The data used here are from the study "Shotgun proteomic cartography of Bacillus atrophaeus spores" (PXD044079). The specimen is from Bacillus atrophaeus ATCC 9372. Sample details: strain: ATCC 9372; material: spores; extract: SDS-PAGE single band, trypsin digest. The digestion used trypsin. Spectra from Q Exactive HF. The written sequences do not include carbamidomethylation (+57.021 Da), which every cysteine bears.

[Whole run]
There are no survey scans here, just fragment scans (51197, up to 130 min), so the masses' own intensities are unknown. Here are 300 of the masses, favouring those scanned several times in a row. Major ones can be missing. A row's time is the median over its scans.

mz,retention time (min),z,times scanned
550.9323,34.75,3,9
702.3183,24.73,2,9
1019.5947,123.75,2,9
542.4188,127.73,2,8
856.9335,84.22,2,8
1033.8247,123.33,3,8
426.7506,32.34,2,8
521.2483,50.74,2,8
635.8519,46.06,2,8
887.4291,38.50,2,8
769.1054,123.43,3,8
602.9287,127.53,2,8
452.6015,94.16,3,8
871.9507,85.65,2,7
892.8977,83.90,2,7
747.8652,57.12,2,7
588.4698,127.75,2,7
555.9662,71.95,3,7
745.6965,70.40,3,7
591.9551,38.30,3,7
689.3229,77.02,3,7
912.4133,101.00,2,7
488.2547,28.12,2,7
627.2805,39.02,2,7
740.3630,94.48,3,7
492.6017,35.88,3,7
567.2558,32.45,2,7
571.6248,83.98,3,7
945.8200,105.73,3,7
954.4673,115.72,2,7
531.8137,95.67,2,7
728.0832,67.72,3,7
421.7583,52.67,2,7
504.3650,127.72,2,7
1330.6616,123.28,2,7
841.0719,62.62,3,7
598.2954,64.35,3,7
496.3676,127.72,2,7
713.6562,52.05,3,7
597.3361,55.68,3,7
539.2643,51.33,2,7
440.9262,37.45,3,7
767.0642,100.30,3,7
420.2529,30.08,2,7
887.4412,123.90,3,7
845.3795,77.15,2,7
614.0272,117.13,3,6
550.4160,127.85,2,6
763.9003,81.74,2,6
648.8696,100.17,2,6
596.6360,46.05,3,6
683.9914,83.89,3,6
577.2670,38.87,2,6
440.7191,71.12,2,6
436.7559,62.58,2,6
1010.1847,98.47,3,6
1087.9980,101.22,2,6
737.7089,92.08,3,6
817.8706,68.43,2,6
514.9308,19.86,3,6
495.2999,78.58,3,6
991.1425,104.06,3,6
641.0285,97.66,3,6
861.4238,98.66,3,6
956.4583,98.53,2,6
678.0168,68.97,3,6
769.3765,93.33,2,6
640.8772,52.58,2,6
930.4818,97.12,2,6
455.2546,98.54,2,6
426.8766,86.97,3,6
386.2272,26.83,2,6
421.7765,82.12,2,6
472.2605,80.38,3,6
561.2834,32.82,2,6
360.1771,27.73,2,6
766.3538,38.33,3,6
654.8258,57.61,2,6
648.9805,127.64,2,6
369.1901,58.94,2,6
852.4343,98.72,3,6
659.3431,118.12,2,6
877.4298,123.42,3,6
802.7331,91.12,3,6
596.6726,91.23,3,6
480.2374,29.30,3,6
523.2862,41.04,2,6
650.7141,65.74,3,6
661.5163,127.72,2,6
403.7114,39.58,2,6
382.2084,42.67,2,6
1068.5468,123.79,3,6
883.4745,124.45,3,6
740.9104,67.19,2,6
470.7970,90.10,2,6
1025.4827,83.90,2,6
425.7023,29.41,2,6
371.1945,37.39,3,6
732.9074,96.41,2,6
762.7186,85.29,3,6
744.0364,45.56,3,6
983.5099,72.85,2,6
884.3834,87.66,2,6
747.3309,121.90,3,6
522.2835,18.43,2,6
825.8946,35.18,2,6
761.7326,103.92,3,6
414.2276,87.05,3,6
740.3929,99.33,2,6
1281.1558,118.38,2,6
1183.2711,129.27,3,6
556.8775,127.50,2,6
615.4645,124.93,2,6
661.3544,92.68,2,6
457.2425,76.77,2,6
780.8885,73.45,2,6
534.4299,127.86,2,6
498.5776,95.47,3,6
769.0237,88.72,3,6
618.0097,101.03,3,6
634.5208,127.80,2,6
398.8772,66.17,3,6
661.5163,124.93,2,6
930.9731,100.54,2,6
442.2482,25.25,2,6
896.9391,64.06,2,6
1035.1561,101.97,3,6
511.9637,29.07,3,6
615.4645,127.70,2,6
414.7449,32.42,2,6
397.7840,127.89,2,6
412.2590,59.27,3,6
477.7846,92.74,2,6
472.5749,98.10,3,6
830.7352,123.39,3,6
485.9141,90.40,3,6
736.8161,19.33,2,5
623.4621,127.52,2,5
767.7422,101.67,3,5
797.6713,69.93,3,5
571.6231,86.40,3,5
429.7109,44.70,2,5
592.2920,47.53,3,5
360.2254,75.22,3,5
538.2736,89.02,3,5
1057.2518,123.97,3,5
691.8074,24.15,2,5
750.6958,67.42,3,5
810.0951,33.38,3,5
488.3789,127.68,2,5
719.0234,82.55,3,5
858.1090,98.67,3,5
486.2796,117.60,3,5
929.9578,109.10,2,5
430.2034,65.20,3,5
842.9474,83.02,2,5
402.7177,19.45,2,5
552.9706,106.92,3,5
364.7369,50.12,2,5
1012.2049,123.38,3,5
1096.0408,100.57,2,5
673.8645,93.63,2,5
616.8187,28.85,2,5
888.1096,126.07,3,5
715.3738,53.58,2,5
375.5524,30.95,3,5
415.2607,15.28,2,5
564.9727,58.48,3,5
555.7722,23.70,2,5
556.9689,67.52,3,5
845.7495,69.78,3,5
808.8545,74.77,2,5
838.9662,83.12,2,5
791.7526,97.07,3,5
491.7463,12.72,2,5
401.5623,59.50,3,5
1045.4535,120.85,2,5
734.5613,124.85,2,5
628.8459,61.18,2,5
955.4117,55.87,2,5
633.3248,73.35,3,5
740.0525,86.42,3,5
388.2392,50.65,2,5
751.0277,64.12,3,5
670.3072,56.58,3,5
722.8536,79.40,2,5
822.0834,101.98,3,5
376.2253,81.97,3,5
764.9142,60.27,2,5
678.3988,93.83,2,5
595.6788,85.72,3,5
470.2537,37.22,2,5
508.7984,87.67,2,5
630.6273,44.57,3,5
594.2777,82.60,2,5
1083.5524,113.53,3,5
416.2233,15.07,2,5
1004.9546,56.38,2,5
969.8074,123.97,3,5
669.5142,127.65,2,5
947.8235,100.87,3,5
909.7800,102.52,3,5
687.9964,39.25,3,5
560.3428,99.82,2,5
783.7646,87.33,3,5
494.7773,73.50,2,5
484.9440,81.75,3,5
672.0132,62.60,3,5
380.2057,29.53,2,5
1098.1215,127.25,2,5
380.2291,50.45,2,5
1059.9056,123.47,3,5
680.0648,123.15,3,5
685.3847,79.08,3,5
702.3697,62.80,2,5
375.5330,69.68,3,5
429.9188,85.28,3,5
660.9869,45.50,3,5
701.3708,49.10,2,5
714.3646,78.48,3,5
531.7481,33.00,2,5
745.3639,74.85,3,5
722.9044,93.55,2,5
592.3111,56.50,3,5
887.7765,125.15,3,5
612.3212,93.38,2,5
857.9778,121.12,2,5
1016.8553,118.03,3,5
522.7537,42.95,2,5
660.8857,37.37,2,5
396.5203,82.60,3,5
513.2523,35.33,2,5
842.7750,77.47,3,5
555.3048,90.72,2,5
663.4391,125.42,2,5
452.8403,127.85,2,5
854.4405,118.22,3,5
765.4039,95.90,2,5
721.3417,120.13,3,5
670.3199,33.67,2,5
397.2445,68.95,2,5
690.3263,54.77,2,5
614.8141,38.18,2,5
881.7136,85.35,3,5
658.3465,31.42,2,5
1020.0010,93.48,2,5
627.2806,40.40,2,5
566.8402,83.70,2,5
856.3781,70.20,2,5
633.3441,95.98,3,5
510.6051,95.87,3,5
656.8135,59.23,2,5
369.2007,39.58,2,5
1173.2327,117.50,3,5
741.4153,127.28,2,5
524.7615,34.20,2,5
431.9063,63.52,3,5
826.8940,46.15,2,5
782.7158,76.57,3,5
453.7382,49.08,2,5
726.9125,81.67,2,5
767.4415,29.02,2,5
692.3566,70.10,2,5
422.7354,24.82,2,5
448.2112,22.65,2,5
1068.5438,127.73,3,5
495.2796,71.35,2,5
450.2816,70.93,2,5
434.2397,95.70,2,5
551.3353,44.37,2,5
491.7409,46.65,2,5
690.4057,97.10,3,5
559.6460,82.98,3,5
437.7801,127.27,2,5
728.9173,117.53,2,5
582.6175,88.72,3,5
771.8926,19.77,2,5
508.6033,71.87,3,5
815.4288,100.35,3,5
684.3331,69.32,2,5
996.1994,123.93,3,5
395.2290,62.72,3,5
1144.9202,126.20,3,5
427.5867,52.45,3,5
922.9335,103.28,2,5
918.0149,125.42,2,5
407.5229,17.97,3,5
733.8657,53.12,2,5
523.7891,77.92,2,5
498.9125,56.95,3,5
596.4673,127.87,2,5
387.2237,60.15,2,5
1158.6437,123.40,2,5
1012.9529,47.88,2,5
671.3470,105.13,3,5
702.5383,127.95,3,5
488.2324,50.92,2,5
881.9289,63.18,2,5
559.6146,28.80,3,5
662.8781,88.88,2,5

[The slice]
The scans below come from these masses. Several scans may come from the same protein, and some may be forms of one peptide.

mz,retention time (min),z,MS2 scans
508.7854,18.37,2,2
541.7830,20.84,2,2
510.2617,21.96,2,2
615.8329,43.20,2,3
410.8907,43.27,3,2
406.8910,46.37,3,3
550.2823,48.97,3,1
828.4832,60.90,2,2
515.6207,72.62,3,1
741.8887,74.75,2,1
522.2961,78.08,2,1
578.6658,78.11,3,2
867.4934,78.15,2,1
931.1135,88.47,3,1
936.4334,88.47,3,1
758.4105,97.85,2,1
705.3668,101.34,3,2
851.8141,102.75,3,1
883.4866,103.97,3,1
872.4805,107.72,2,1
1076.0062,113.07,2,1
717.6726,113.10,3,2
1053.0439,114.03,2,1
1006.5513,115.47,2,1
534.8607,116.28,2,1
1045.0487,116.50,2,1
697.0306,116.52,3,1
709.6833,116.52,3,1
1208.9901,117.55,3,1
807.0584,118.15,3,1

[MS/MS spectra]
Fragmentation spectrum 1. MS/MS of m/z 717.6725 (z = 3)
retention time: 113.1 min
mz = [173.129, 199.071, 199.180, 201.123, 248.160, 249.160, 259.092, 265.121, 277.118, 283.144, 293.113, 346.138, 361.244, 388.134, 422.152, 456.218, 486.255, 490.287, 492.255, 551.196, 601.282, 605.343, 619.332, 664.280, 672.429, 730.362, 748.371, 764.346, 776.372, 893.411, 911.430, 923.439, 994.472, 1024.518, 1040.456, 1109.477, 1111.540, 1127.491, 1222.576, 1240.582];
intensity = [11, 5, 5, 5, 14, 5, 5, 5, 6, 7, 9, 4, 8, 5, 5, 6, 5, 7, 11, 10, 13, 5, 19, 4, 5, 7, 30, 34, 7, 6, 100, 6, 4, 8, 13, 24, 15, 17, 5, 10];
Putative peptide: KDELDYFESIYEEEITK
Match confidence: very high
Protein: PhoH-like protein (BATR1942_10980, A0ABN3ZC73)
Annotation: internal SI-CO at 173.129, internal SI at 201.123, y2+ at 248.160, internal EE at 259.092, internal FE at 277.118, internal YE at 293.113, y3+ at 361.244, internal EEE at 388.134, b4+ at 486.255, y4+ at 490.287, internal YEEE at 551.196, b5+ at 601.282, y5+ at 619.332, y6-H2O+ at 730.362, y6+ at 748.371, b6+ at 764.346, b7-H2O+ at 893.411, y8+ at 1024.518, b8+ at 1040.456, b9-H2O+ at 1109.477, y9+ at 1111.540, b9+ at 1127.491, b10+ at 1240.582

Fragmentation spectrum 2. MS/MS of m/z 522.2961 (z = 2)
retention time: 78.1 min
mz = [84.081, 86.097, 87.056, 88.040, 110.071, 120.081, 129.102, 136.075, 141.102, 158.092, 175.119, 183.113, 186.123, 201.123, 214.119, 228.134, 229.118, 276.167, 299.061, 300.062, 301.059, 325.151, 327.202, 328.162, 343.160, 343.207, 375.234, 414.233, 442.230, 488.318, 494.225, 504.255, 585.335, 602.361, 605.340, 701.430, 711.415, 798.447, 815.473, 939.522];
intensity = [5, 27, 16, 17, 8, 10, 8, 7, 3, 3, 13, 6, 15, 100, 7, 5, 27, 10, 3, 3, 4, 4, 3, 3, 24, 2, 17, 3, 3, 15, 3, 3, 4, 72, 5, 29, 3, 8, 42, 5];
Putative peptide: DLNVNIVTR
Match confidence: very high
Protein: PhoH-like protein (BATR1942_10980, A0ABN3ZC73)
Annotation: immonium L/I at 86.097, immonium N at 87.056, a1+ at 88.040, y1-NH3+ at 158.092, y1+ at 175.119, internal NV-CO at 186.123, a2+ at 201.123, internal NV at 214.119, internal LN at 228.134, b2+ at 229.118, y2+ at 276.167, b3-H2O+ at 325.151, internal LNV at 327.202, internal NVN at 328.162, b3+ at 343.160, y3+ at 375.234, a4+ at 414.233, b4+ at 442.230, y4+ at 488.318, y5-NH3+ at 585.335, y5+ at 602.361, y6+ at 701.430, y7-NH3+ at 798.447, y7+ at 815.473

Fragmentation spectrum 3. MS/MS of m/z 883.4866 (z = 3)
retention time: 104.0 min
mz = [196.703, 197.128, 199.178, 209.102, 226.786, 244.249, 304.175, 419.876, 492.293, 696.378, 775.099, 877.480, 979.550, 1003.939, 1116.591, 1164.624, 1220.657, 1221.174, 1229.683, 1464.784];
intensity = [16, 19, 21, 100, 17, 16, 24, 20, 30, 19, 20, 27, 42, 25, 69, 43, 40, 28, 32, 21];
Putative peptide: HAIGLQSDGGKEILIHFGIDTVSLK
Match confidence: low
Protein: PTS system glucose-specific transporter subunit IICBA (BATR1942_04710, A0ABM5LVL4), if the peptide is right
Annotation: b2+ at 209.102, b3-H2O+ at 304.175, b5+ at 492.293, p-H2O+++ at 877.480, y9+ at 979.550, y10+ at 1116.591, y23++ at 1220.657, y11+ at 1229.683

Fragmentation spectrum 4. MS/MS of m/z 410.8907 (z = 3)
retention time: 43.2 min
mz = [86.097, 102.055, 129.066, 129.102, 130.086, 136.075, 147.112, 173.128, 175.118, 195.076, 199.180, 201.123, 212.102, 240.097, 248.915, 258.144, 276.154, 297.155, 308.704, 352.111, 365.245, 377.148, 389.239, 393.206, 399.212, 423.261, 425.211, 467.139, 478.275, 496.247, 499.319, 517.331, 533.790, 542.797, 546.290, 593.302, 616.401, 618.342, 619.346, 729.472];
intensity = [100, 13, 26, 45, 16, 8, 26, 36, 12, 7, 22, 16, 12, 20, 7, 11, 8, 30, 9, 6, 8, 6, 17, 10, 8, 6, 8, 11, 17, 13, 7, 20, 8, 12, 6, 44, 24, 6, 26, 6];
Putative peptide: EQEDIVKIEK
Match confidence: very high
Protein: PTS system glucose-specific transporter subunit IICBA (BATR1942_04710, A0ABM5LVL4)
Annotation: immonium L/I at 86.097, a1+ at 102.055, y1-H2O+ at 129.102, y1-NH3+ at 130.086, y1+ at 147.112, b2-H2O+ at 240.097, y2-H2O+ at 258.144, y2+ at 276.154, y5++ at 308.704, y6++ at 365.245, y3+ at 389.239, y8-H2O++ at 478.275, y4-H2O+ at 499.319, y4+ at 517.331, y9-NH3++ at 542.797, y5+ at 616.401

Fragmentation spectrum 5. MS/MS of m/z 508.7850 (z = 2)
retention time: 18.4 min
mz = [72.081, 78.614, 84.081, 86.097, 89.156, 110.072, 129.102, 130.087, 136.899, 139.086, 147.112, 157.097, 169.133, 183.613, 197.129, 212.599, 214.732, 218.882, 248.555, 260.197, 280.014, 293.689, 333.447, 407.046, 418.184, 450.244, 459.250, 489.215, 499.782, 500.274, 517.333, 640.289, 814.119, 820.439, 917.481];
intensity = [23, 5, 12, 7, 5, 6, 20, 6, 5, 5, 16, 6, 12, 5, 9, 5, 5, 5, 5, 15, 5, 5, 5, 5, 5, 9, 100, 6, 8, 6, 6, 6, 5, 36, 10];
Putative peptide: VPSTDKELK
Match confidence: very high
Protein: Lipoprotein (BATR1942_13620, A0ABN3ZDF2)
Annotation: immonium V at 72.081, immonium K-NH3 at 84.081, immonium L/I at 86.097, y1-H2O+ at 129.102, y1-NH3+ at 130.087, y1+ at 147.112, a2+ at 169.133, b2+ at 197.129, y2+ at 260.197, y8-H2O++ at 450.244, y8++ at 459.250, p-H2O++ at 499.782, p-NH3++ at 500.274, y4+ at 517.333, y7+ at 820.439

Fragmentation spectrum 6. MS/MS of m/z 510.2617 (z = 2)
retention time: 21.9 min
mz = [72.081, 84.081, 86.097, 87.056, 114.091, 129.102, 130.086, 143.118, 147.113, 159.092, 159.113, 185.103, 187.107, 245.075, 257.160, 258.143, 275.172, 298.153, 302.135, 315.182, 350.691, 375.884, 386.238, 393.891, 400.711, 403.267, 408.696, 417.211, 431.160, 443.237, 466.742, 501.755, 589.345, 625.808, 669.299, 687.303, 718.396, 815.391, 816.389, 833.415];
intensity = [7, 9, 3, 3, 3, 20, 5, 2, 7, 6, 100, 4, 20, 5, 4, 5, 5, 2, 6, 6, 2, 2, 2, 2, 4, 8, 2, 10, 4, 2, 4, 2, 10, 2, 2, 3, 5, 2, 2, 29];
Putative peptide: SVDEWKQK
Match confidence: very high
Protein: Lipoprotein (BATR1942_13620, A0ABN3ZDF2)
Annotation: immonium V at 72.081, immonium K-NH3 at 84.081, y1-H2O+ at 129.102, y1-NH3+ at 130.086, y1+ at 147.113, immonium W at 159.092, a2+ at 159.113, b2+ at 187.107, internal DE at 245.075, y2-H2O+ at 257.160, y2-NH3+ at 258.143, y2+ at 275.172, b3+ at 302.135, internal WK at 315.182, y5-H2O++ at 350.691, y3-NH3+ at 386.238, y3+ at 403.267, y6-NH3++ at 408.696, y6++ at 417.211, internal DEW at 431.160, internal WKQ at 443.237, y7++ at 466.742, y4+ at 589.345, y5+ at 718.396, y6-NH3+ at 816.389, y6+ at 833.415

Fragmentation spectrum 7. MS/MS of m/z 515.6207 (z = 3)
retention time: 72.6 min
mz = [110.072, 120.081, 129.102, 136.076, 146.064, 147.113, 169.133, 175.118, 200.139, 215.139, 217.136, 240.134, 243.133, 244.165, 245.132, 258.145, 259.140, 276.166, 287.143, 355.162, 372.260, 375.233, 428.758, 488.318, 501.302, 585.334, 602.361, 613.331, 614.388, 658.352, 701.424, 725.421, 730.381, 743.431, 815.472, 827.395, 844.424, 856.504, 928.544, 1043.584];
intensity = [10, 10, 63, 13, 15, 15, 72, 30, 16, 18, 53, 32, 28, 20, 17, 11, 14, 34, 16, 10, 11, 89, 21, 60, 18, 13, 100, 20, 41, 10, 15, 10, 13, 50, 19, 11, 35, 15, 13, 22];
Compared with scan 2, the neutral mass is about 501.26 Da heavier. Shared peaks include that scan's y1+, y2+, y3+, y4+, y5+, y6+ and y7+. Shifted by that mass: that scan's b2+ to 730.381 (b6+ here), b3+ to 844.424 (b7+ here).
Putative peptide: LMEKDLNVNIVTR
Match confidence: very high
Protein: PhoH-like protein (BATR1942_10980, A0ABN3ZC73)
Annotation: y1+ at 175.118, a2+ at 217.136, internal EK-H2O at 240.134, b2+ at 245.132, internal EK at 258.145, y2-NH3+ at 259.140, y2+ at 276.166, y3+ at 375.233, y4+ at 488.318, y5-NH3+ at 585.334, y5+ at 602.361, y6+ at 701.424, b6+ at 730.381, y7+ at 815.472, b7-NH3+ at 827.395, b7+ at 844.424, y9+ at 1043.584

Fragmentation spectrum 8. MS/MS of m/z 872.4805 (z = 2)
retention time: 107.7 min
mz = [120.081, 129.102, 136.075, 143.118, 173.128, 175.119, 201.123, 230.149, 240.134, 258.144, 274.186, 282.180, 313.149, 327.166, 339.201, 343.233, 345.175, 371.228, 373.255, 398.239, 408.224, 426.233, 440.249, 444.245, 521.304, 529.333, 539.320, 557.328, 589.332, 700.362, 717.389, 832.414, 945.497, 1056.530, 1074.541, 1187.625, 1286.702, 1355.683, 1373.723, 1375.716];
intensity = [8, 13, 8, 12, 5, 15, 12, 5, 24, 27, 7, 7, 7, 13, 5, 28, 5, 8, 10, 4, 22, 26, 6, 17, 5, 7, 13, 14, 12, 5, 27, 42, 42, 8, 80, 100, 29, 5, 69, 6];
Putative peptide: ISGISVIELDQTDVVR
Match confidence: very high
Protein: PhoH-like protein (BATR1942_10980, A0ABN3ZC73)
Annotation: a2+ at 173.128, y1+ at 175.119, b2+ at 201.123, a3+ at 230.149, b3-H2O+ at 240.134, b3+ at 258.144, y2+ at 274.186, a4+ at 343.233, internal SGIS at 345.175, b4+ at 371.228, y3+ at 373.255, b5-H2O+ at 440.249, a6+ at 529.333, b6-H2O+ at 539.320, b6+ at 557.328, y5+ at 589.332, y6-NH3+ at 700.362, y6+ at 717.389, y7+ at 832.414, y8+ at 945.497, y9-H2O+ at 1056.530, y9+ at 1074.541, y10+ at 1187.625, y11+ at 1286.702, y12+ at 1373.723

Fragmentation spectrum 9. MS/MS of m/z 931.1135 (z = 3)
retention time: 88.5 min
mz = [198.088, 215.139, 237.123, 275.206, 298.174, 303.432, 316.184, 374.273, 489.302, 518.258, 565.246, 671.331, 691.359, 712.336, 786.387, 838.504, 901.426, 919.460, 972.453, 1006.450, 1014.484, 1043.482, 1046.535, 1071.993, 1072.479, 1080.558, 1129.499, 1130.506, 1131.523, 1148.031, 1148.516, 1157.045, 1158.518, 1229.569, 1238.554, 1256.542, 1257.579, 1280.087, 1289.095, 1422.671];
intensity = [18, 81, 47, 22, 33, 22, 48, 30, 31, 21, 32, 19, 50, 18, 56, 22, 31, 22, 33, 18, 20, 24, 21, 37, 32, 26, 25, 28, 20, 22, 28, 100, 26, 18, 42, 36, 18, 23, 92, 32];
Putative peptide: TITYGLDQDAVGISSSDQNLSDDVKK plus a sodium ion in place of a proton (+21.982 Da), site not determined
Match confidence: low
Protein: Lipoprotein (BATR1942_13620, A0ABN3ZDF2), if the peptide is right
Annotation: b2+ at 215.139, y2+ at 275.206, b3-H2O+ at 298.174, b3+ at 316.184, y3+ at 374.273, y4+ at 489.302, b5-H2O+ at 518.258, y6+ at 691.359, y19++ at 1014.484, y9+ at 1046.535, y20++ at 1071.993, y22-H2O++ at 1148.031, y22-NH3++ at 1148.516, y22++ at 1157.045, y23-H2O++ at 1229.569, y23++ at 1238.554, y24-H2O++ at 1280.087, y24++ at 1289.095, y13+ at 1422.671

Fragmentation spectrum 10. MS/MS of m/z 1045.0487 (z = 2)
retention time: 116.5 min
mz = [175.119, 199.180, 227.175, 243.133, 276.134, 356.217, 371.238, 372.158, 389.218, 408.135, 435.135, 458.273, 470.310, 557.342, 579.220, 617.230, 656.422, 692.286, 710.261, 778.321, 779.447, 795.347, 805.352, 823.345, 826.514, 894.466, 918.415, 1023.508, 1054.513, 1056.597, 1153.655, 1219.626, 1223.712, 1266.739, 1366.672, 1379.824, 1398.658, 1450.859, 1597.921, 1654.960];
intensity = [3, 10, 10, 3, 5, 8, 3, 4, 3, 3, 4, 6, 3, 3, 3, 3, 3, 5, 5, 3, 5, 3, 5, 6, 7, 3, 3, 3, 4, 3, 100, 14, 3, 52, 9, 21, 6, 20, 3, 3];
Putative peptide: MMGDGFAILPTEGIVVSPVR
Match confidence: very high
Protein: PTS system glucose-specific transporter subunit IICBA (BATR1942_04710, A0ABM5LVL4)
Annotation: y1+ at 175.119, internal IL-CO at 199.180, internal IL at 227.175, internal GFA at 276.134, y3+ at 371.238, internal GFAI at 389.218, b4+ at 435.135, y4+ at 458.273, y5+ at 557.342, b7+ at 710.261, a8+ at 795.347, b8+ at 823.345, y8+ at 826.514, b9-H2O+ at 918.415, y10+ at 1056.597, y11+ at 1153.655, y12+ at 1266.739, y13+ at 1379.824, y14+ at 1450.859, y15+ at 1597.921, y16+ at 1654.960

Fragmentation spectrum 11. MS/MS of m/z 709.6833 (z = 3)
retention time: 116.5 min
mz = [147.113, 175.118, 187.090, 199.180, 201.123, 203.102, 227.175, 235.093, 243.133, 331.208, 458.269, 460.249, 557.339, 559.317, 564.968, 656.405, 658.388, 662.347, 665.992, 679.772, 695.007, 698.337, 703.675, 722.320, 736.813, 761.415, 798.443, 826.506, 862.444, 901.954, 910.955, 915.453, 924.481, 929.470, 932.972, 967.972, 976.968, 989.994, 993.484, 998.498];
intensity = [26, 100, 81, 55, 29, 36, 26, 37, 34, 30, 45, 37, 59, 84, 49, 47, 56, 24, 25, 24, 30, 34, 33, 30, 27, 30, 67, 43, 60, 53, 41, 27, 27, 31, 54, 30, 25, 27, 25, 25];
Putative peptide: MMGDGFAILPTEGIVVSPVR with a potassium ion in place of a proton (+37.956 Da) (unlocalised)
Match confidence: low
Protein: PTS system glucose-specific transporter subunit IICBA (BATR1942_04710, A0ABM5LVL4), if the peptide is right
Annotation: y1+ at 175.118, a2+ at 235.093, y4+ at 458.269, y5+ at 557.339, y6+ at 656.405, p-H2O+++ at 703.675, y8+ at 826.506, y18++ at 932.972, y19-NH3++ at 989.994, y19++ at 998.498

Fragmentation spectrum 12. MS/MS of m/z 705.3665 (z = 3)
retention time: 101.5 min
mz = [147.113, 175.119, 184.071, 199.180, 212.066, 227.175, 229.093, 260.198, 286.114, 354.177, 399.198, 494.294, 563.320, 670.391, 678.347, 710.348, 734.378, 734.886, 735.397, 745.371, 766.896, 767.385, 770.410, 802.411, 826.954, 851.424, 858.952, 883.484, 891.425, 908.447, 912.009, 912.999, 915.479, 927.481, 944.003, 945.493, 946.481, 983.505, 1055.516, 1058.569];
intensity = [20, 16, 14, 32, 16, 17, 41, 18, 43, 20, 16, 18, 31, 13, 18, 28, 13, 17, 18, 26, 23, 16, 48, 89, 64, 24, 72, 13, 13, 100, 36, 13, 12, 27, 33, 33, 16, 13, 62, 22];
Putative peptide: LKSTDEALSLFGNQDAYLK selected as M+1
Match confidence: high
Protein: PhoH-like protein (BATR1942_10980, A0ABN3ZC73)
Annotation: y1+ at 147.113, y2+ at 260.198, y4+ at 494.294, b7+ at 745.371, y7+ at 851.424, y8-NH3+ at 891.425, y8+ at 908.447, b9-H2O+ at 927.481, b9+ at 945.493, y9+ at 1055.516, b10+ at 1058.569

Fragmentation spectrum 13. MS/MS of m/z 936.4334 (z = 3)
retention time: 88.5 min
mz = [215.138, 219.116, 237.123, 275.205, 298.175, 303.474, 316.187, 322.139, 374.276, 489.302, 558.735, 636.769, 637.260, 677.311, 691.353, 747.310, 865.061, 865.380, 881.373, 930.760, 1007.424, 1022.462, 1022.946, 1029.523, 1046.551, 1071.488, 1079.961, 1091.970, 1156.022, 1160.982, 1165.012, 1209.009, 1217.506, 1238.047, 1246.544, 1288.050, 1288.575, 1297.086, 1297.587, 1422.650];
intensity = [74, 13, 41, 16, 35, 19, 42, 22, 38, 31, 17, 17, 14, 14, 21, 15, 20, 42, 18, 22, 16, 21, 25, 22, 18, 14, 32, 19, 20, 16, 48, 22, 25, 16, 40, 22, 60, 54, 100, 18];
Putative peptide: TITYGLDQDAVGISSSDQNLSDDVKK plus a calcium ion in place of two protons (+37.947 Da), site not determined
Match confidence: low
Protein: Lipoprotein (BATR1942_13620, A0ABN3ZDF2), if the peptide is right
Annotation: b2+ at 215.138, y2+ at 275.205, b3-H2O+ at 298.175, b3+ at 316.187, internal TYG at 322.139, y3+ at 374.276, y4+ at 489.302, y6+ at 691.353, p-NH3+++ at 930.760, y19++ at 1022.462, y9-NH3+ at 1029.523, y9+ at 1046.551, y20++ at 1079.961, y22-H2O++ at 1156.022, y22++ at 1165.012, y23-NH3++ at 1238.047, y23++ at 1246.544, y24-NH3++ at 1288.575, y24++ at 1297.086, y24++ M+1 at 1297.587, y13+ at 1422.650

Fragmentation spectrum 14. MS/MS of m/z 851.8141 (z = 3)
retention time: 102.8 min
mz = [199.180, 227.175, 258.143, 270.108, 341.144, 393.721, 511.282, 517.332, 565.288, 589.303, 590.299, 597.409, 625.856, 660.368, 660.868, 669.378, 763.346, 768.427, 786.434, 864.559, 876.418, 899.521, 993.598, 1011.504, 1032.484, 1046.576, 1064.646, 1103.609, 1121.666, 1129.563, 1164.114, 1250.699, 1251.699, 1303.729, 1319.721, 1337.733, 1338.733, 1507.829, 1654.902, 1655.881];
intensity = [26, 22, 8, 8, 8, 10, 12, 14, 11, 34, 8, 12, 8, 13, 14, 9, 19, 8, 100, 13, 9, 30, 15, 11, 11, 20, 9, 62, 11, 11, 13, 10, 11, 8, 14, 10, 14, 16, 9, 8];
Putative peptide: IILTRPAVEAGESLGFLPGDLKEK
Match confidence: very high
Protein: PhoH-like protein (BATR1942_10980, A0ABN3ZC73)
Annotation: a2+ at 199.180, b2+ at 227.175, y2-H2O+ at 258.143, internal PGD at 270.108, y7++ at 393.721, internal PGDLK at 511.282, y4+ at 517.332, b5+ at 597.409, b12++ at 625.856, b13-H2O++ at 660.368, b13-NH3++ at 660.868, b13++ at 669.378, y7-H2O+ at 768.427, y7+ at 786.434, b8+ at 864.559, y8+ at 899.521, b9+ at 993.598, y9+ at 1046.576, b10+ at 1064.646, y10+ at 1103.609, b11+ at 1121.666, y22++ at 1164.114, b12+ at 1250.699, b12+ M+1 at 1251.699, y12+ at 1303.729, b13-H2O+ at 1319.721, b13+ at 1337.733, b13+ M+1 at 1338.733, b15+ at 1507.829, b16+ at 1654.902

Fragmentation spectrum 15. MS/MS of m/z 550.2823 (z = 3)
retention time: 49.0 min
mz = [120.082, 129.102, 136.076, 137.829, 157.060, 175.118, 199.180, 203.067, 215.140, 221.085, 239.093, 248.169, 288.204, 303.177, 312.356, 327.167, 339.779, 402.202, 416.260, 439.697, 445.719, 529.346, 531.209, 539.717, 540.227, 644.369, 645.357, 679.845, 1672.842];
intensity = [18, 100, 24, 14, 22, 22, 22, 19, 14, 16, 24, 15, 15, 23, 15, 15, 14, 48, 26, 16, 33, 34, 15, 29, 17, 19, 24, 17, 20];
Putative peptide: SDGLKTQM[+15.9949]QDIIAGR
Match confidence: high
Protein: PTS system glucose-specific transporter subunit IICBA (BATR1942_04710, A0ABM5LVL4)
Annotation: y1+ at 175.118, b2+ at 203.067, y3+ at 303.177, y4+ at 416.260, y5+ at 529.346, y6+ at 644.369

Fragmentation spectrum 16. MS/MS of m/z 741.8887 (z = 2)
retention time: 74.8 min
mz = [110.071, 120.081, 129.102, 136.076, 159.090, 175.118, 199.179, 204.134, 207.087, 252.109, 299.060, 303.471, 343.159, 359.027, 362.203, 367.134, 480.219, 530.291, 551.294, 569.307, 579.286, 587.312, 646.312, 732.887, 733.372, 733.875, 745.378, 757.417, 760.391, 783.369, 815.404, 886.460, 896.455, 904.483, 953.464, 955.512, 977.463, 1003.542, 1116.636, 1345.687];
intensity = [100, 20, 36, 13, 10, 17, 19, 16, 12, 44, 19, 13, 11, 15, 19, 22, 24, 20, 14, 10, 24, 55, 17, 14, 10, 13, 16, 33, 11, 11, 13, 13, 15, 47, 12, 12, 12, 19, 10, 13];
Putative peptide: HNDLVFGIGPAGTGK
Match confidence: very high
Protein: PhoH-like protein (BATR1942_10980, A0ABN3ZC73)
Annotation: immonium H at 110.071, immonium F at 120.081, y1-H2O+ at 129.102, y2+ at 204.134, b2+ at 252.109, internal NDL at 343.159, y4+ at 362.203, b3+ at 367.134, b4+ at 480.219, y6+ at 530.291, a5+ at 551.294, y7-H2O+ at 569.307, b5+ at 579.286, y7+ at 587.312, p-H2O++ at 732.887, p-NH3++ at 733.372, p-NH3++ M+1 at 733.875, y9+ at 757.417, b7+ at 783.369, b8+ at 896.455, y10+ at 904.483, y11+ at 1003.542, y12+ at 1116.636

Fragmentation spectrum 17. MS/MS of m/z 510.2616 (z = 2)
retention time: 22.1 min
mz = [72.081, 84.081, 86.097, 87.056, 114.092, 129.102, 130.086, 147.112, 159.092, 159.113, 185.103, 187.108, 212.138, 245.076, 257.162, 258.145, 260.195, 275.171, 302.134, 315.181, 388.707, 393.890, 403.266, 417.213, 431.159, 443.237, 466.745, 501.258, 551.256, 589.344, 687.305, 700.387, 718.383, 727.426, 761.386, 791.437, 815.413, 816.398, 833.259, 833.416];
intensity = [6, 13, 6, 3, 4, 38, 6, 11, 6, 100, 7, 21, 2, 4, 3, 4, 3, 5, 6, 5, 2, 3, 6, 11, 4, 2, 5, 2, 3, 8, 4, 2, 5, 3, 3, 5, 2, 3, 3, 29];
The same precursor as scan 6 and at about the same time. Recurring here: scan 6's y1+, y2+, y3+, y4+, y5+, y6+, y6++ and y7++.
Putative peptide: SVDEWKQK
Match confidence: very high
Protein: Lipoprotein (BATR1942_13620, A0ABN3ZDF2)
Annotation: immonium V at 72.081, immonium K-NH3 at 84.081, y1-H2O+ at 129.102, y1-NH3+ at 130.086, y1+ at 147.112, immonium W at 159.092, a2+ at 159.113, b2+ at 187.108, internal DE at 245.076, y2-H2O+ at 257.162, y2-NH3+ at 258.145, y2+ at 275.171, b3+ at 302.134, internal WK at 315.181, y3+ at 403.266, y6++ at 417.213, internal WKQ at 443.237, y7++ at 466.745, p-H2O++ at 501.258, y4+ at 589.344, y5+ at 718.383, y6+ at 833.416

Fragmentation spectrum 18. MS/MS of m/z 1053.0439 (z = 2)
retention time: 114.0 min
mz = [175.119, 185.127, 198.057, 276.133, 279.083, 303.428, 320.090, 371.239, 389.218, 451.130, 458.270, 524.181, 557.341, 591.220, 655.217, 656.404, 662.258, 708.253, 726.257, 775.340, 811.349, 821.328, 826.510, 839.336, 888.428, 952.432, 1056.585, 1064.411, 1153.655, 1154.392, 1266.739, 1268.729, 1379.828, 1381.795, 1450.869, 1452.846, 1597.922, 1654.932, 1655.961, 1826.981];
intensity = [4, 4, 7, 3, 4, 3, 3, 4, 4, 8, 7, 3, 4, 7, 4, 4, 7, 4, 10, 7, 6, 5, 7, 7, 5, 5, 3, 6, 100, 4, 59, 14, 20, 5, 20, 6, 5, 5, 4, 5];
Against scan 10, this peptide measures about 15.99 Da heavier. Shared peaks include that scan's y8+, y10+, y11+, y12+, y13+, y14+, y15+ and y16+. Moved by the same mass: that scan's b4+ to 451.130, b7+ to 726.257, b8+ to 839.336.
Putative peptide: M[+15.9949]MGDGFAILPTEGIVVSPVR
Match confidence: low
Other contenders: MM[+15.9949]GDGFAILPTEGIVVSPVR (low)
These differ only in where the modification sits.
Protein: PTS system glucose-specific transporter subunit IICBA (BATR1942_04710, A0ABM5LVL4)
Annotation (best match): y1+ at 175.119, internal AI at 185.127, internal GFA at 276.133, b2+ at 279.083, y3+ at 371.239, internal GFAI at 389.218, b4+ at 451.130, y4+ at 458.270, y5+ at 557.341, b6-CH4SO+ at 591.220, b6+ at 655.217, y6+ at 656.404, b7-CH4SO+ at 662.258, b7-H2O+ at 708.253, b7+ at 726.257, b8-CH4SO+ at 775.340, a8+ at 811.349, b8-H2O+ at 821.328, y8+ at 826.510, b8+ at 839.336, b9-CH4SO+ at 888.428, b9+ at 952.432, y10+ at 1056.585, y11+ at 1153.655, y12+ at 1266.739, y13+ at 1379.828, y14+ at 1450.869, y15+ at 1597.922, y16+ at 1654.932, y18+ at 1826.981

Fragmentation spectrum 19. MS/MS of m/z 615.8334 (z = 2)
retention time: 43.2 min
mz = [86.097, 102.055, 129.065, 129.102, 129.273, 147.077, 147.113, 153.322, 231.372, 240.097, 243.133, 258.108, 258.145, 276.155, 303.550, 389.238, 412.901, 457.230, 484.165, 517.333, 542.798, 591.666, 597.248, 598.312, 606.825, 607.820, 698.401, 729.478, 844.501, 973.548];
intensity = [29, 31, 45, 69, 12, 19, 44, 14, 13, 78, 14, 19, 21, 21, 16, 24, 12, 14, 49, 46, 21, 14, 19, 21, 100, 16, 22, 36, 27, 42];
Same neutral mass as scan 4, at another charge and at about the same time. The peaks in common include that scan's y1+, y2+, y3+ and y4+.
Putative peptide: EQEDIVKIEK
Match confidence: very high
Protein: PTS system glucose-specific transporter subunit IICBA (BATR1942_04710, A0ABM5LVL4)
Annotation: immonium L/I at 86.097, a1+ at 102.055, y1-H2O+ at 129.102, y1+ at 147.113, b2-H2O+ at 240.097, internal IE at 243.133, b2+ at 258.108, y2-H2O+ at 258.145, y2+ at 276.155, y3+ at 389.238, internal EDIV at 457.230, b4-H2O+ at 484.165, y4+ at 517.333, y9-NH3++ at 542.798, b5-H2O+ at 597.248, p-H2O++ at 606.825, y6+ at 729.478, y7+ at 844.501, y8+ at 973.548

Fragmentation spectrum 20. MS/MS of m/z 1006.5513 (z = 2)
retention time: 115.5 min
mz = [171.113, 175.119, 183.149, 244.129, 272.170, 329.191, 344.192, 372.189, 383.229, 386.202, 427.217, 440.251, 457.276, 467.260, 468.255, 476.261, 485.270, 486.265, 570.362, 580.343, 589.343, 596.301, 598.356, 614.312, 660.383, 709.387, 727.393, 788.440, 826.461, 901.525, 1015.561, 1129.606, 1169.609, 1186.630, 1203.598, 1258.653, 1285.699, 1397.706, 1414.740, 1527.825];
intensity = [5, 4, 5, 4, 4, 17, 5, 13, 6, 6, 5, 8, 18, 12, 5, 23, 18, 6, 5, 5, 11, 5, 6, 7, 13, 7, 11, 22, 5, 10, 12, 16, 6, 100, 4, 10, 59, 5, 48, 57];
Putative peptide: LGASGVLEVGNNIQAIFGPR
Match confidence: very high
Protein: PTS system glucose-specific transporter subunit IICBA (BATR1942_04710, A0ABM5LVL4)
Annotation: b2+ at 171.113, y1+ at 175.119, internal SGV at 244.129, y2+ at 272.170, y3+ at 329.191, b5+ at 386.202, a6+ at 457.276, b6-H2O+ at 467.260, y4+ at 476.261, b6+ at 485.270, a7+ at 570.362, b7-H2O+ at 580.343, y5+ at 589.343, b7+ at 598.356, y6+ at 660.383, b8-H2O+ at 709.387, b8+ at 727.393, y7+ at 788.440, b9+ at 826.461, y8+ at 901.525, y9+ at 1015.561, y10+ at 1129.606, y11-NH3+ at 1169.609, y11+ at 1186.630, y12+ at 1285.699, y13-NH3+ at 1397.706, y13+ at 1414.740, y14+ at 1527.825

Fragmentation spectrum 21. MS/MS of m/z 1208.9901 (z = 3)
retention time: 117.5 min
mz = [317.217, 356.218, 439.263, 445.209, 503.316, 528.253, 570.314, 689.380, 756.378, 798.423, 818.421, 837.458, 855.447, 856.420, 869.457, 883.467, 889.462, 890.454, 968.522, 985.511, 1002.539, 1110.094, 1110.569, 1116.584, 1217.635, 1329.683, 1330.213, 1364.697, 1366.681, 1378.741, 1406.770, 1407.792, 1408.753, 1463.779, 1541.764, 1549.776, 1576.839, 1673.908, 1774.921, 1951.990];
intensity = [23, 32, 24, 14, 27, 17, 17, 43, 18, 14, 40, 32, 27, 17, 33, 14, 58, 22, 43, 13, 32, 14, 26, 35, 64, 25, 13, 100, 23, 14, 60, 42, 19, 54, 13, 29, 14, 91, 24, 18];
Putative peptide: LLEVDLDAVKPNVPSLM[+15.9949]TPIVFTNLAEGESVGIK
Match confidence: very high
Protein: PTS system glucose-specific transporter subunit IICBA (BATR1942_04710, A0ABM5LVL4)
Annotation: y3+ at 317.217, b3+ at 356.218, internal VKPN at 439.263, internal PSLM[+15.9949] at 445.209, y5+ at 503.316, b5+ at 570.314, y7+ at 689.380, b7+ at 798.423, y8+ at 818.421, y16++ at 837.458, b8+ at 869.457, y9+ at 889.462, b9+ at 968.522, y10-NH3+ at 985.511, y10+ at 1002.539, y21++ at 1110.094, y11+ at 1116.584, y12+ at 1217.635, y13+ at 1364.697, y26++ at 1378.741, b13+ at 1406.770, y14+ at 1463.779, y15+ at 1576.839, y16+ at 1673.908

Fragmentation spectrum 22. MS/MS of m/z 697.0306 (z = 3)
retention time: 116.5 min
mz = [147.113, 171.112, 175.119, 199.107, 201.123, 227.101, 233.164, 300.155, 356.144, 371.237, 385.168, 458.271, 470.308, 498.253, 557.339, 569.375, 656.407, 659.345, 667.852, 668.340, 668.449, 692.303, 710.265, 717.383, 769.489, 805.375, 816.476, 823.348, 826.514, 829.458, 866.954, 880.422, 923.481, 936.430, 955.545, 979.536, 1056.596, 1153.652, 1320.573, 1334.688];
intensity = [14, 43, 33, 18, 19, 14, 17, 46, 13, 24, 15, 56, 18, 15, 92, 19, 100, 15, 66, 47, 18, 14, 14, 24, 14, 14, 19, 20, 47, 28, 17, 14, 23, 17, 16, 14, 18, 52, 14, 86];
The same neutral mass as scan 10, in a different charge state and at about the same time. The peaks in common include that scan's b8+, y1+, y3+, y4+, y5+, y8+, y10+ and y11+.
Putative peptide: MMGDGFAILPTEGIVVSPVR
Match confidence: very high
Protein: PTS system glucose-specific transporter subunit IICBA (BATR1942_04710, A0ABM5LVL4)
Annotation: internal GI at 171.112, y1+ at 175.119, internal PT at 199.107, internal EGI at 300.155, y3+ at 371.237, internal PTEG at 385.168, y4+ at 458.271, internal PTEGI at 498.253, y5+ at 557.339, y6+ at 656.407, b7+ at 710.265, y7+ at 769.489, b8+ at 823.348, y8+ at 826.514, b9+ at 936.430, y9+ at 955.545, y19++ at 979.536, y10+ at 1056.596, y11+ at 1153.652, b13+ at 1320.573

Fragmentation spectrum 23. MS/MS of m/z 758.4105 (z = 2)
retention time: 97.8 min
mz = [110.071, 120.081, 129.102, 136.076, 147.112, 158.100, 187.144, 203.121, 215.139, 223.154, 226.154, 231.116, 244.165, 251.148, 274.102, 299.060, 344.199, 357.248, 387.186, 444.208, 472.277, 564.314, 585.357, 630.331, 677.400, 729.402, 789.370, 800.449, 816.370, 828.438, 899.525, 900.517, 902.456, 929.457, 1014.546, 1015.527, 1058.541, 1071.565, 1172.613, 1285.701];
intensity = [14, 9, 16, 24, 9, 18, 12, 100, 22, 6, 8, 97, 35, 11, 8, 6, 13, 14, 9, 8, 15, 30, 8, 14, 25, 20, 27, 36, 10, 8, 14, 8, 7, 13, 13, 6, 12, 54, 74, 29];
Putative peptide: MVITGDVSQIDLPK
Match confidence: very high
Protein: PhoH-like protein (BATR1942_10980, A0ABN3ZC73)
Annotation: y1-H2O+ at 129.102, y1+ at 147.112, internal IT-CO at 187.144, a2+ at 203.121, internal IT at 215.139, y2-H2O+ at 226.154, b2+ at 231.116, y2+ at 244.165, internal TGD at 274.102, b3+ at 344.199, y3+ at 357.248, internal ITGD at 387.186, internal SQID at 444.208, y4+ at 472.277, y5+ at 585.357, y7+ at 800.449, y8+ at 899.525, y9+ at 1014.546, y10+ at 1071.565, y11+ at 1172.613, y12+ at 1285.701

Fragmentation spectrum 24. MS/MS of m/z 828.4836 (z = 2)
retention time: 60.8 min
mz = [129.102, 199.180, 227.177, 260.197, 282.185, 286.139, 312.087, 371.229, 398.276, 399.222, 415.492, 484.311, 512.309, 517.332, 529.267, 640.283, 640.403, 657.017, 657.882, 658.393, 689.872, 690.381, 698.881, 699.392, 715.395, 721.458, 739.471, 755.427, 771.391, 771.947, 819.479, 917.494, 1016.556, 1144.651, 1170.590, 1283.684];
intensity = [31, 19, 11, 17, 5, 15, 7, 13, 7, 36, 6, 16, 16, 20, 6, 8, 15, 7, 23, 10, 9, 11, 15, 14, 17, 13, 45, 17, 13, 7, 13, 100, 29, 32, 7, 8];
Putative peptide: IIDGLKVPSTDKELK
Match confidence: very high
Protein: Lipoprotein (BATR1942_13620, A0ABN3ZDF2)
Annotation: y1-H2O+ at 129.102, a2+ at 199.180, b2+ at 227.177, y2+ at 260.197, internal IDG at 286.139, y3-H2O+ at 371.229, internal GLKV at 398.276, b4+ at 399.222, a5+ at 484.311, b5+ at 512.309, y4+ at 517.332, b6+ at 640.403, y12++ at 657.882, b13-H2O++ at 689.872, b13-NH3++ at 690.381, b13++ at 698.881, y13++ at 715.395, b7-H2O+ at 721.458, b7+ at 739.471, b14++ at 755.427, y14++ at 771.947, p-H2O++ at 819.479, y8+ at 917.494, y9+ at 1016.556, y10+ at 1144.651

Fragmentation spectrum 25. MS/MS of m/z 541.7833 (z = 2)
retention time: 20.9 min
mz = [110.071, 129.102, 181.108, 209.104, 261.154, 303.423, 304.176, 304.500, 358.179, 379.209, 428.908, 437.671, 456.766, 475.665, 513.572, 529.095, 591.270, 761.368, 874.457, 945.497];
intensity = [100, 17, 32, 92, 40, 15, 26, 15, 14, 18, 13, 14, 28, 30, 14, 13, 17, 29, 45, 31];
Putative peptide: HAIGLQSDGGK
Match confidence: very high
Protein: PTS system glucose-specific transporter subunit IICBA (BATR1942_04710, A0ABM5LVL4)
Annotation: immonium H at 110.071, y1-H2O+ at 129.102, a2+ at 181.108, b2+ at 209.104, y3+ at 261.154, b3-H2O+ at 304.176, b4+ at 379.209, y6+ at 591.270, y8+ at 761.368, y9+ at 874.457, y10+ at 945.497

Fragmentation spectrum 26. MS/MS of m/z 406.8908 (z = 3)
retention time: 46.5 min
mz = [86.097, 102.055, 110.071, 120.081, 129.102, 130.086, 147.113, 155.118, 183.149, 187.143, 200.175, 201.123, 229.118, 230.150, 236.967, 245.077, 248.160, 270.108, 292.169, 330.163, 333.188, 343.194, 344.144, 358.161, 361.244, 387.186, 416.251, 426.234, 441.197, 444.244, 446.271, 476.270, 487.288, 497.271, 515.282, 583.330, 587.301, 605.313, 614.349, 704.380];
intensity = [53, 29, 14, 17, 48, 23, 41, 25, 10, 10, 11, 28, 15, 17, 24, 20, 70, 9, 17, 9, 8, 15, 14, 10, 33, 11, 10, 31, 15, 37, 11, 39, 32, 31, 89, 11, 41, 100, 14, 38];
Putative peptide: KVDTAVEDLTK
Match confidence: very high
Protein: Lipoprotein (BATR1942_13620, A0ABN3ZDF2)
Annotation: immonium L/I at 86.097, immonium E at 102.055, y1-H2O+ at 129.102, y1-NH3+ at 130.086, y1+ at 147.113, a2+ at 200.175, internal VE-CO at 201.123, internal VE at 229.118, y2-H2O+ at 230.150, internal ED at 245.077, y2+ at 248.160, internal DLT at 330.163, b3+ at 343.194, internal VED at 344.144, internal EDL at 358.161, y3+ at 361.244, internal VDTA at 387.186, a4+ at 416.251, b4-H2O+ at 426.234, b4+ at 444.244, y4+ at 476.270, a5+ at 487.288, b5-H2O+ at 497.271, b5+ at 515.282, y5-H2O+ at 587.301, y5+ at 605.313, b6+ at 614.349, y6+ at 704.380

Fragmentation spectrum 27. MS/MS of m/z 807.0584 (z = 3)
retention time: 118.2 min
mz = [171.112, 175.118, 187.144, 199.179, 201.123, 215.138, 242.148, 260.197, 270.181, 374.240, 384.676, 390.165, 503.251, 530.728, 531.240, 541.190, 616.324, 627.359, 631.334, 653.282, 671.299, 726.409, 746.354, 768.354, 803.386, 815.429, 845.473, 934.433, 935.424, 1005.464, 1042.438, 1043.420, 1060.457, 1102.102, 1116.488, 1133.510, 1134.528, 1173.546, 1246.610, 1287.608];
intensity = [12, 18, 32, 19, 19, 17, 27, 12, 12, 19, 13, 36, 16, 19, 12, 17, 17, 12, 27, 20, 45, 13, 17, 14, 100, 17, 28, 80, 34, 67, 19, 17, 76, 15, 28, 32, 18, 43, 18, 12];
Putative peptide: QGEAGDLPYEILQAMGDQENIK
Match confidence: high
Protein: PTS system glucose-specific transporter subunit IICBA (BATR1942_04710, A0ABM5LVL4)
Annotation: internal LQ at 242.148, y2+ at 260.197, y3+ at 374.240, internal PYE at 390.165, internal LPYE at 503.251, b6-NH3+ at 541.190, y5+ at 631.334, b7-H2O+ at 653.282, b7+ at 671.299, y6+ at 746.354, b8+ at 768.354, y7+ at 803.386, y8+ at 934.433, y9+ at 1005.464, b10-H2O+ at 1042.438, b10-NH3+ at 1043.420, b10+ at 1060.457, y10-NH3+ at 1116.488, y10+ at 1133.510, b11+ at 1173.546, y11+ at 1246.610

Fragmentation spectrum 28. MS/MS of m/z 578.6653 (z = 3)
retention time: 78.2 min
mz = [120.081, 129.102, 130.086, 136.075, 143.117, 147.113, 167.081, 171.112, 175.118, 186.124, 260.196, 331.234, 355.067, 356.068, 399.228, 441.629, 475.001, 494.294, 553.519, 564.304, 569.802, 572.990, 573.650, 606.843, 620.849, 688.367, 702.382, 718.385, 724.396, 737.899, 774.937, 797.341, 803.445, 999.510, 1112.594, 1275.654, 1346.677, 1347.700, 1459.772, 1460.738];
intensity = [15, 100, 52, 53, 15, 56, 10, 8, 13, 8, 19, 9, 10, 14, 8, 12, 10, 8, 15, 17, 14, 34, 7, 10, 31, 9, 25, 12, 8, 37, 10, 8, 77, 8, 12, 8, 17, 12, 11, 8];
Putative peptide: KGIEISERDVIYAIK
Match confidence: very high
Protein: PhoH-like protein (BATR1942_10980, A0ABN3ZC73)
Annotation: y1-H2O+ at 129.102, y1-NH3+ at 130.086, immonium Y at 136.075, internal GI-CO at 143.117, y1+ at 147.113, internal GI at 171.112, b2+ at 186.124, y2+ at 260.196, y3+ at 331.234, y4+ at 494.294, b10++ at 564.304, p-NH3+++ at 572.990, b11++ at 620.849, b12++ at 702.382, y12++ at 718.385, b13++ at 737.899, y13++ at 774.937, y14++ at 803.445

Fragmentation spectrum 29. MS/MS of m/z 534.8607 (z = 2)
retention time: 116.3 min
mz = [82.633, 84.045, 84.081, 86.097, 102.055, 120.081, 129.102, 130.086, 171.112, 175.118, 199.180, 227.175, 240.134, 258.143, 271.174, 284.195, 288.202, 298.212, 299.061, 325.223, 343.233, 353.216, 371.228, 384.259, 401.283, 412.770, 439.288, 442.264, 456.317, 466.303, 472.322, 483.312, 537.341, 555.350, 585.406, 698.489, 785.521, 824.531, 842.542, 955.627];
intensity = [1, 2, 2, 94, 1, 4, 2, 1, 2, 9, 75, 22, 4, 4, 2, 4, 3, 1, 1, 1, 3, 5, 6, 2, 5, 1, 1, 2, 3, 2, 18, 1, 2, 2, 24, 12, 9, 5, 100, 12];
Putative peptide: LLGSLLALIR
Match confidence: very high
Protein: PhoH-like protein (BATR1942_10980, A0ABN3ZC73)
Annotation: immonium L/I at 86.097, internal LG at 171.112, y1+ at 175.118, a2+ at 199.180, b2+ at 227.175, internal LGS-H2O at 240.134, internal LGS at 258.143, y2-NH3+ at 271.174, b3+ at 284.195, y2+ at 288.202, internal LLA at 298.212, a4+ at 343.233, b4-H2O+ at 353.216, b4+ at 371.228, y3-NH3+ at 384.259, y3+ at 401.283, y8-H2O++ at 412.770, b5-H2O+ at 466.303, y4+ at 472.322, y5+ at 585.406, y6+ at 698.489, y7+ at 785.521, y8-H2O+ at 824.531, y8+ at 842.542, y9+ at 955.627

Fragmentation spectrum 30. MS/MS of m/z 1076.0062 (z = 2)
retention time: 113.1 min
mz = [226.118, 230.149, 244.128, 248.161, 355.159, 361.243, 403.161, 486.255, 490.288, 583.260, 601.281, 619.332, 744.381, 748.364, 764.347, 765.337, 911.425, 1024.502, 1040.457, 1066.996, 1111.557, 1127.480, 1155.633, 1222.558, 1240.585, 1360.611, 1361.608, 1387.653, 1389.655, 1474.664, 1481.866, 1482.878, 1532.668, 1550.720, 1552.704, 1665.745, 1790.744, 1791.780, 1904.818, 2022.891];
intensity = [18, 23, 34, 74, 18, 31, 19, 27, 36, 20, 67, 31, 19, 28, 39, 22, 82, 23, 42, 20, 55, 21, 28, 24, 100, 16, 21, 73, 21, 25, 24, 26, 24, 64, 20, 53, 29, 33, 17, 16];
The same neutral mass as scan 1, in a different charge state and at about the same time. The peaks in common include that scan's b10+, y2+, y3+, y4+, y5+, y6+, y8+ and y9+.
Putative peptide: KDELDYFESIYEEEITK
Match confidence: very high
Protein: PhoH-like protein (BATR1942_10980, A0ABN3ZC73)
Annotation: b2-H2O+ at 226.118, y2-H2O+ at 230.149, b2+ at 244.128, y2+ at 248.161, b3-H2O+ at 355.159, y3+ at 361.243, b4+ at 486.255, y4+ at 490.288, b5+ at 601.281, y5+ at 619.332, y6+ at 748.364, b6+ at 764.347, b7+ at 911.425, y8+ at 1024.502, b8+ at 1040.457, p-H2O++ at 1066.996, y9+ at 1111.557, b9+ at 1127.480, b10-H2O+ at 1222.558, b10+ at 1240.585, y11+ at 1387.653, b12+ at 1532.668, y12+ at 1550.720, y13+ at 1665.745, b14+ at 1790.744, y16+ at 2022.891

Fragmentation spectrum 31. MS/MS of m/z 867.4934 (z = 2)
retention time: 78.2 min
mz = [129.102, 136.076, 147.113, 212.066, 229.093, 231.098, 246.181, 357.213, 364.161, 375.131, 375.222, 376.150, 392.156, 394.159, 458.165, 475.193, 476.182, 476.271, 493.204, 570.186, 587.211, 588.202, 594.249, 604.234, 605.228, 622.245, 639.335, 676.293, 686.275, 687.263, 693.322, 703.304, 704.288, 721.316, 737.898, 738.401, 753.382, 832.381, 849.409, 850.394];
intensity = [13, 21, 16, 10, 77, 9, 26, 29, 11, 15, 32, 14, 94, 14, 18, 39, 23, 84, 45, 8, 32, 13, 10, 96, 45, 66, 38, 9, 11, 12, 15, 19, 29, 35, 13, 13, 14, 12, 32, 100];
Putative peptide: KGIEISERDVIYAIK
Match confidence: low
Protein: PhoH-like protein (BATR1942_10980, A0ABN3ZC73), if the peptide is right
Annotation: y1-H2O+ at 129.102, immonium Y at 136.076, y1+ at 147.113, b13++ at 737.898, b13++ M+1 at 738.401

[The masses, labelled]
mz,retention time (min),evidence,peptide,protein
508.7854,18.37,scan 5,VPSTDKELK,Lipoprotein (A0ABN3ZDF2)
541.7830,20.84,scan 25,HAIGLQSDGGK,PTS system glucose-specific transporter subunit IICBA (A0ABM5LVL4)
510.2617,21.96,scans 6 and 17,SVDEWKQK,Lipoprotein (A0ABN3ZDF2)
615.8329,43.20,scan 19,EQEDIVKIEK,PTS system glucose-specific transporter subunit IICBA (A0ABM5LVL4)
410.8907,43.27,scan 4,EQEDIVKIEK,PTS system glucose-specific transporter subunit IICBA (A0ABM5LVL4)
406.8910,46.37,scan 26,KVDTAVEDLTK,Lipoprotein (A0ABN3ZDF2)
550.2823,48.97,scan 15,SDGLKTQM[+15.9949]QDIIAGR,PTS system glucose-specific transporter subunit IICBA (A0ABM5LVL4)
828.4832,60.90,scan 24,IIDGLKVPSTDKELK,Lipoprotein (A0ABN3ZDF2)
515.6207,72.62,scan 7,LMEKDLNVNIVTR,PhoH-like protein (A0ABN3ZC73)
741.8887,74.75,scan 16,HNDLVFGIGPAGTGK,PhoH-like protein (A0ABN3ZC73)
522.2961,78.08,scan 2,DLNVNIVTR,PhoH-like protein (A0ABN3ZC73)
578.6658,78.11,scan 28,KGIEISERDVIYAIK,PhoH-like protein (A0ABN3ZC73)
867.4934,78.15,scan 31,KGIEISERDVIYAIK (uncertain),"PhoH-like protein (A0ABN3ZC73), if the peptide is right"
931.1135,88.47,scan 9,TITYGLDQDAVGISSSDQNLSDDVKK with a sodium ion in place of a proton (+21.982 Da); the site is not settled (only a guess),"Lipoprotein (A0ABN3ZDF2), if the peptide is right"
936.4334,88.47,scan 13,TITYGLDQDAVGISSSDQNLSDDVKK with a calcium ion in place of two protons (+37.947 Da) (unlocalised) (only a guess),"Lipoprotein (A0ABN3ZDF2), if the peptide is right"
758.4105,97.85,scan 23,MVITGDVSQIDLPK,PhoH-like protein (A0ABN3ZC73)
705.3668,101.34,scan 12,LKSTDEALSLFGNQDAYLK selected as M+1,PhoH-like protein (A0ABN3ZC73)
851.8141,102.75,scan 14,IILTRPAVEAGESLGFLPGDLKEK,PhoH-like protein (A0ABN3ZC73)
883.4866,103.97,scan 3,HAIGLQSDGGKEILIHFGIDTVSLK (uncertain),"PTS system glucose-specific transporter subunit IICBA (A0ABM5LVL4), if the peptide is right"
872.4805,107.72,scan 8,ISGISVIELDQTDVVR,PhoH-like protein (A0ABN3ZC73)
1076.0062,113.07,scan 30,KDELDYFESIYEEEITK,PhoH-like protein (A0ABN3ZC73)
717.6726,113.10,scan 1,KDELDYFESIYEEEITK,PhoH-like protein (A0ABN3ZC73)
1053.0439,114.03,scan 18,M[+15.9949]MGDGFAILPTEGIVVSPVR (site uncertain),PTS system glucose-specific transporter subunit IICBA (A0ABM5LVL4)
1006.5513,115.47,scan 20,LGASGVLEVGNNIQAIFGPR,PTS system glucose-specific transporter subunit IICBA (A0ABM5LVL4)
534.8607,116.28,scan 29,LLGSLLALIR,PhoH-like protein (A0ABN3ZC73)
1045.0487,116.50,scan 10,MMGDGFAILPTEGIVVSPVR,PTS system glucose-specific transporter subunit IICBA (A0ABM5LVL4)
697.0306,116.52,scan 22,MMGDGFAILPTEGIVVSPVR,PTS system glucose-specific transporter subunit IICBA (A0ABM5LVL4)
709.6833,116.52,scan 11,"MMGDGFAILPTEGIVVSPVR, carrying a potassium ion in place of a proton (+37.956 Da) at an undetermined site (only a guess)","PTS system glucose-specific transporter subunit IICBA (A0ABM5LVL4), if the peptide is right"
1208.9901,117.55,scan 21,LLEVDLDAVKPNVPSLM[+15.9949]TPIVFTNLAEGESVGIK,PTS system glucose-specific transporter subunit IICBA (A0ABM5LVL4)
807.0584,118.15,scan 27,QGEAGDLPYEILQAMGDQENIK,PTS system glucose-specific transporter subunit IICBA (A0ABM5LVL4)

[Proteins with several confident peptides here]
- Scans 1, 2, 7, 8, 12, 14, 16, 23, 28, 29 and 30: 10 peptides of PhoH-like protein (BATR1942_10980, A0ABN3ZC73). These scans cover residues 12-43, 62-86, 90-106, 129-143, 163-186, 260-273 and 289-304 of its 319 residues. Scan 31 may belong here too.
- Scans 4, 10, 15, 18, 19, 20, 21, 22, 25 and 27: 7 peptides of PTS system glucose-specific transporter subunit IICBA (BATR1942_04710, A0ABM5LVL4). These scans cover residues 435-456, 483-517, 575-594, 605-615, 649-682 and 690-699 of its 699 residues. Scans 3 and 11 may belong here too.
- Scans 5, 6, 17, 24 and 26: 4 peptides of Lipoprotein (BATR1942_13620, A0ABN3ZDF2). These scans cover residues 284-294 and 332-354 of its 359 residues. Scans 9 and 13 may belong here too.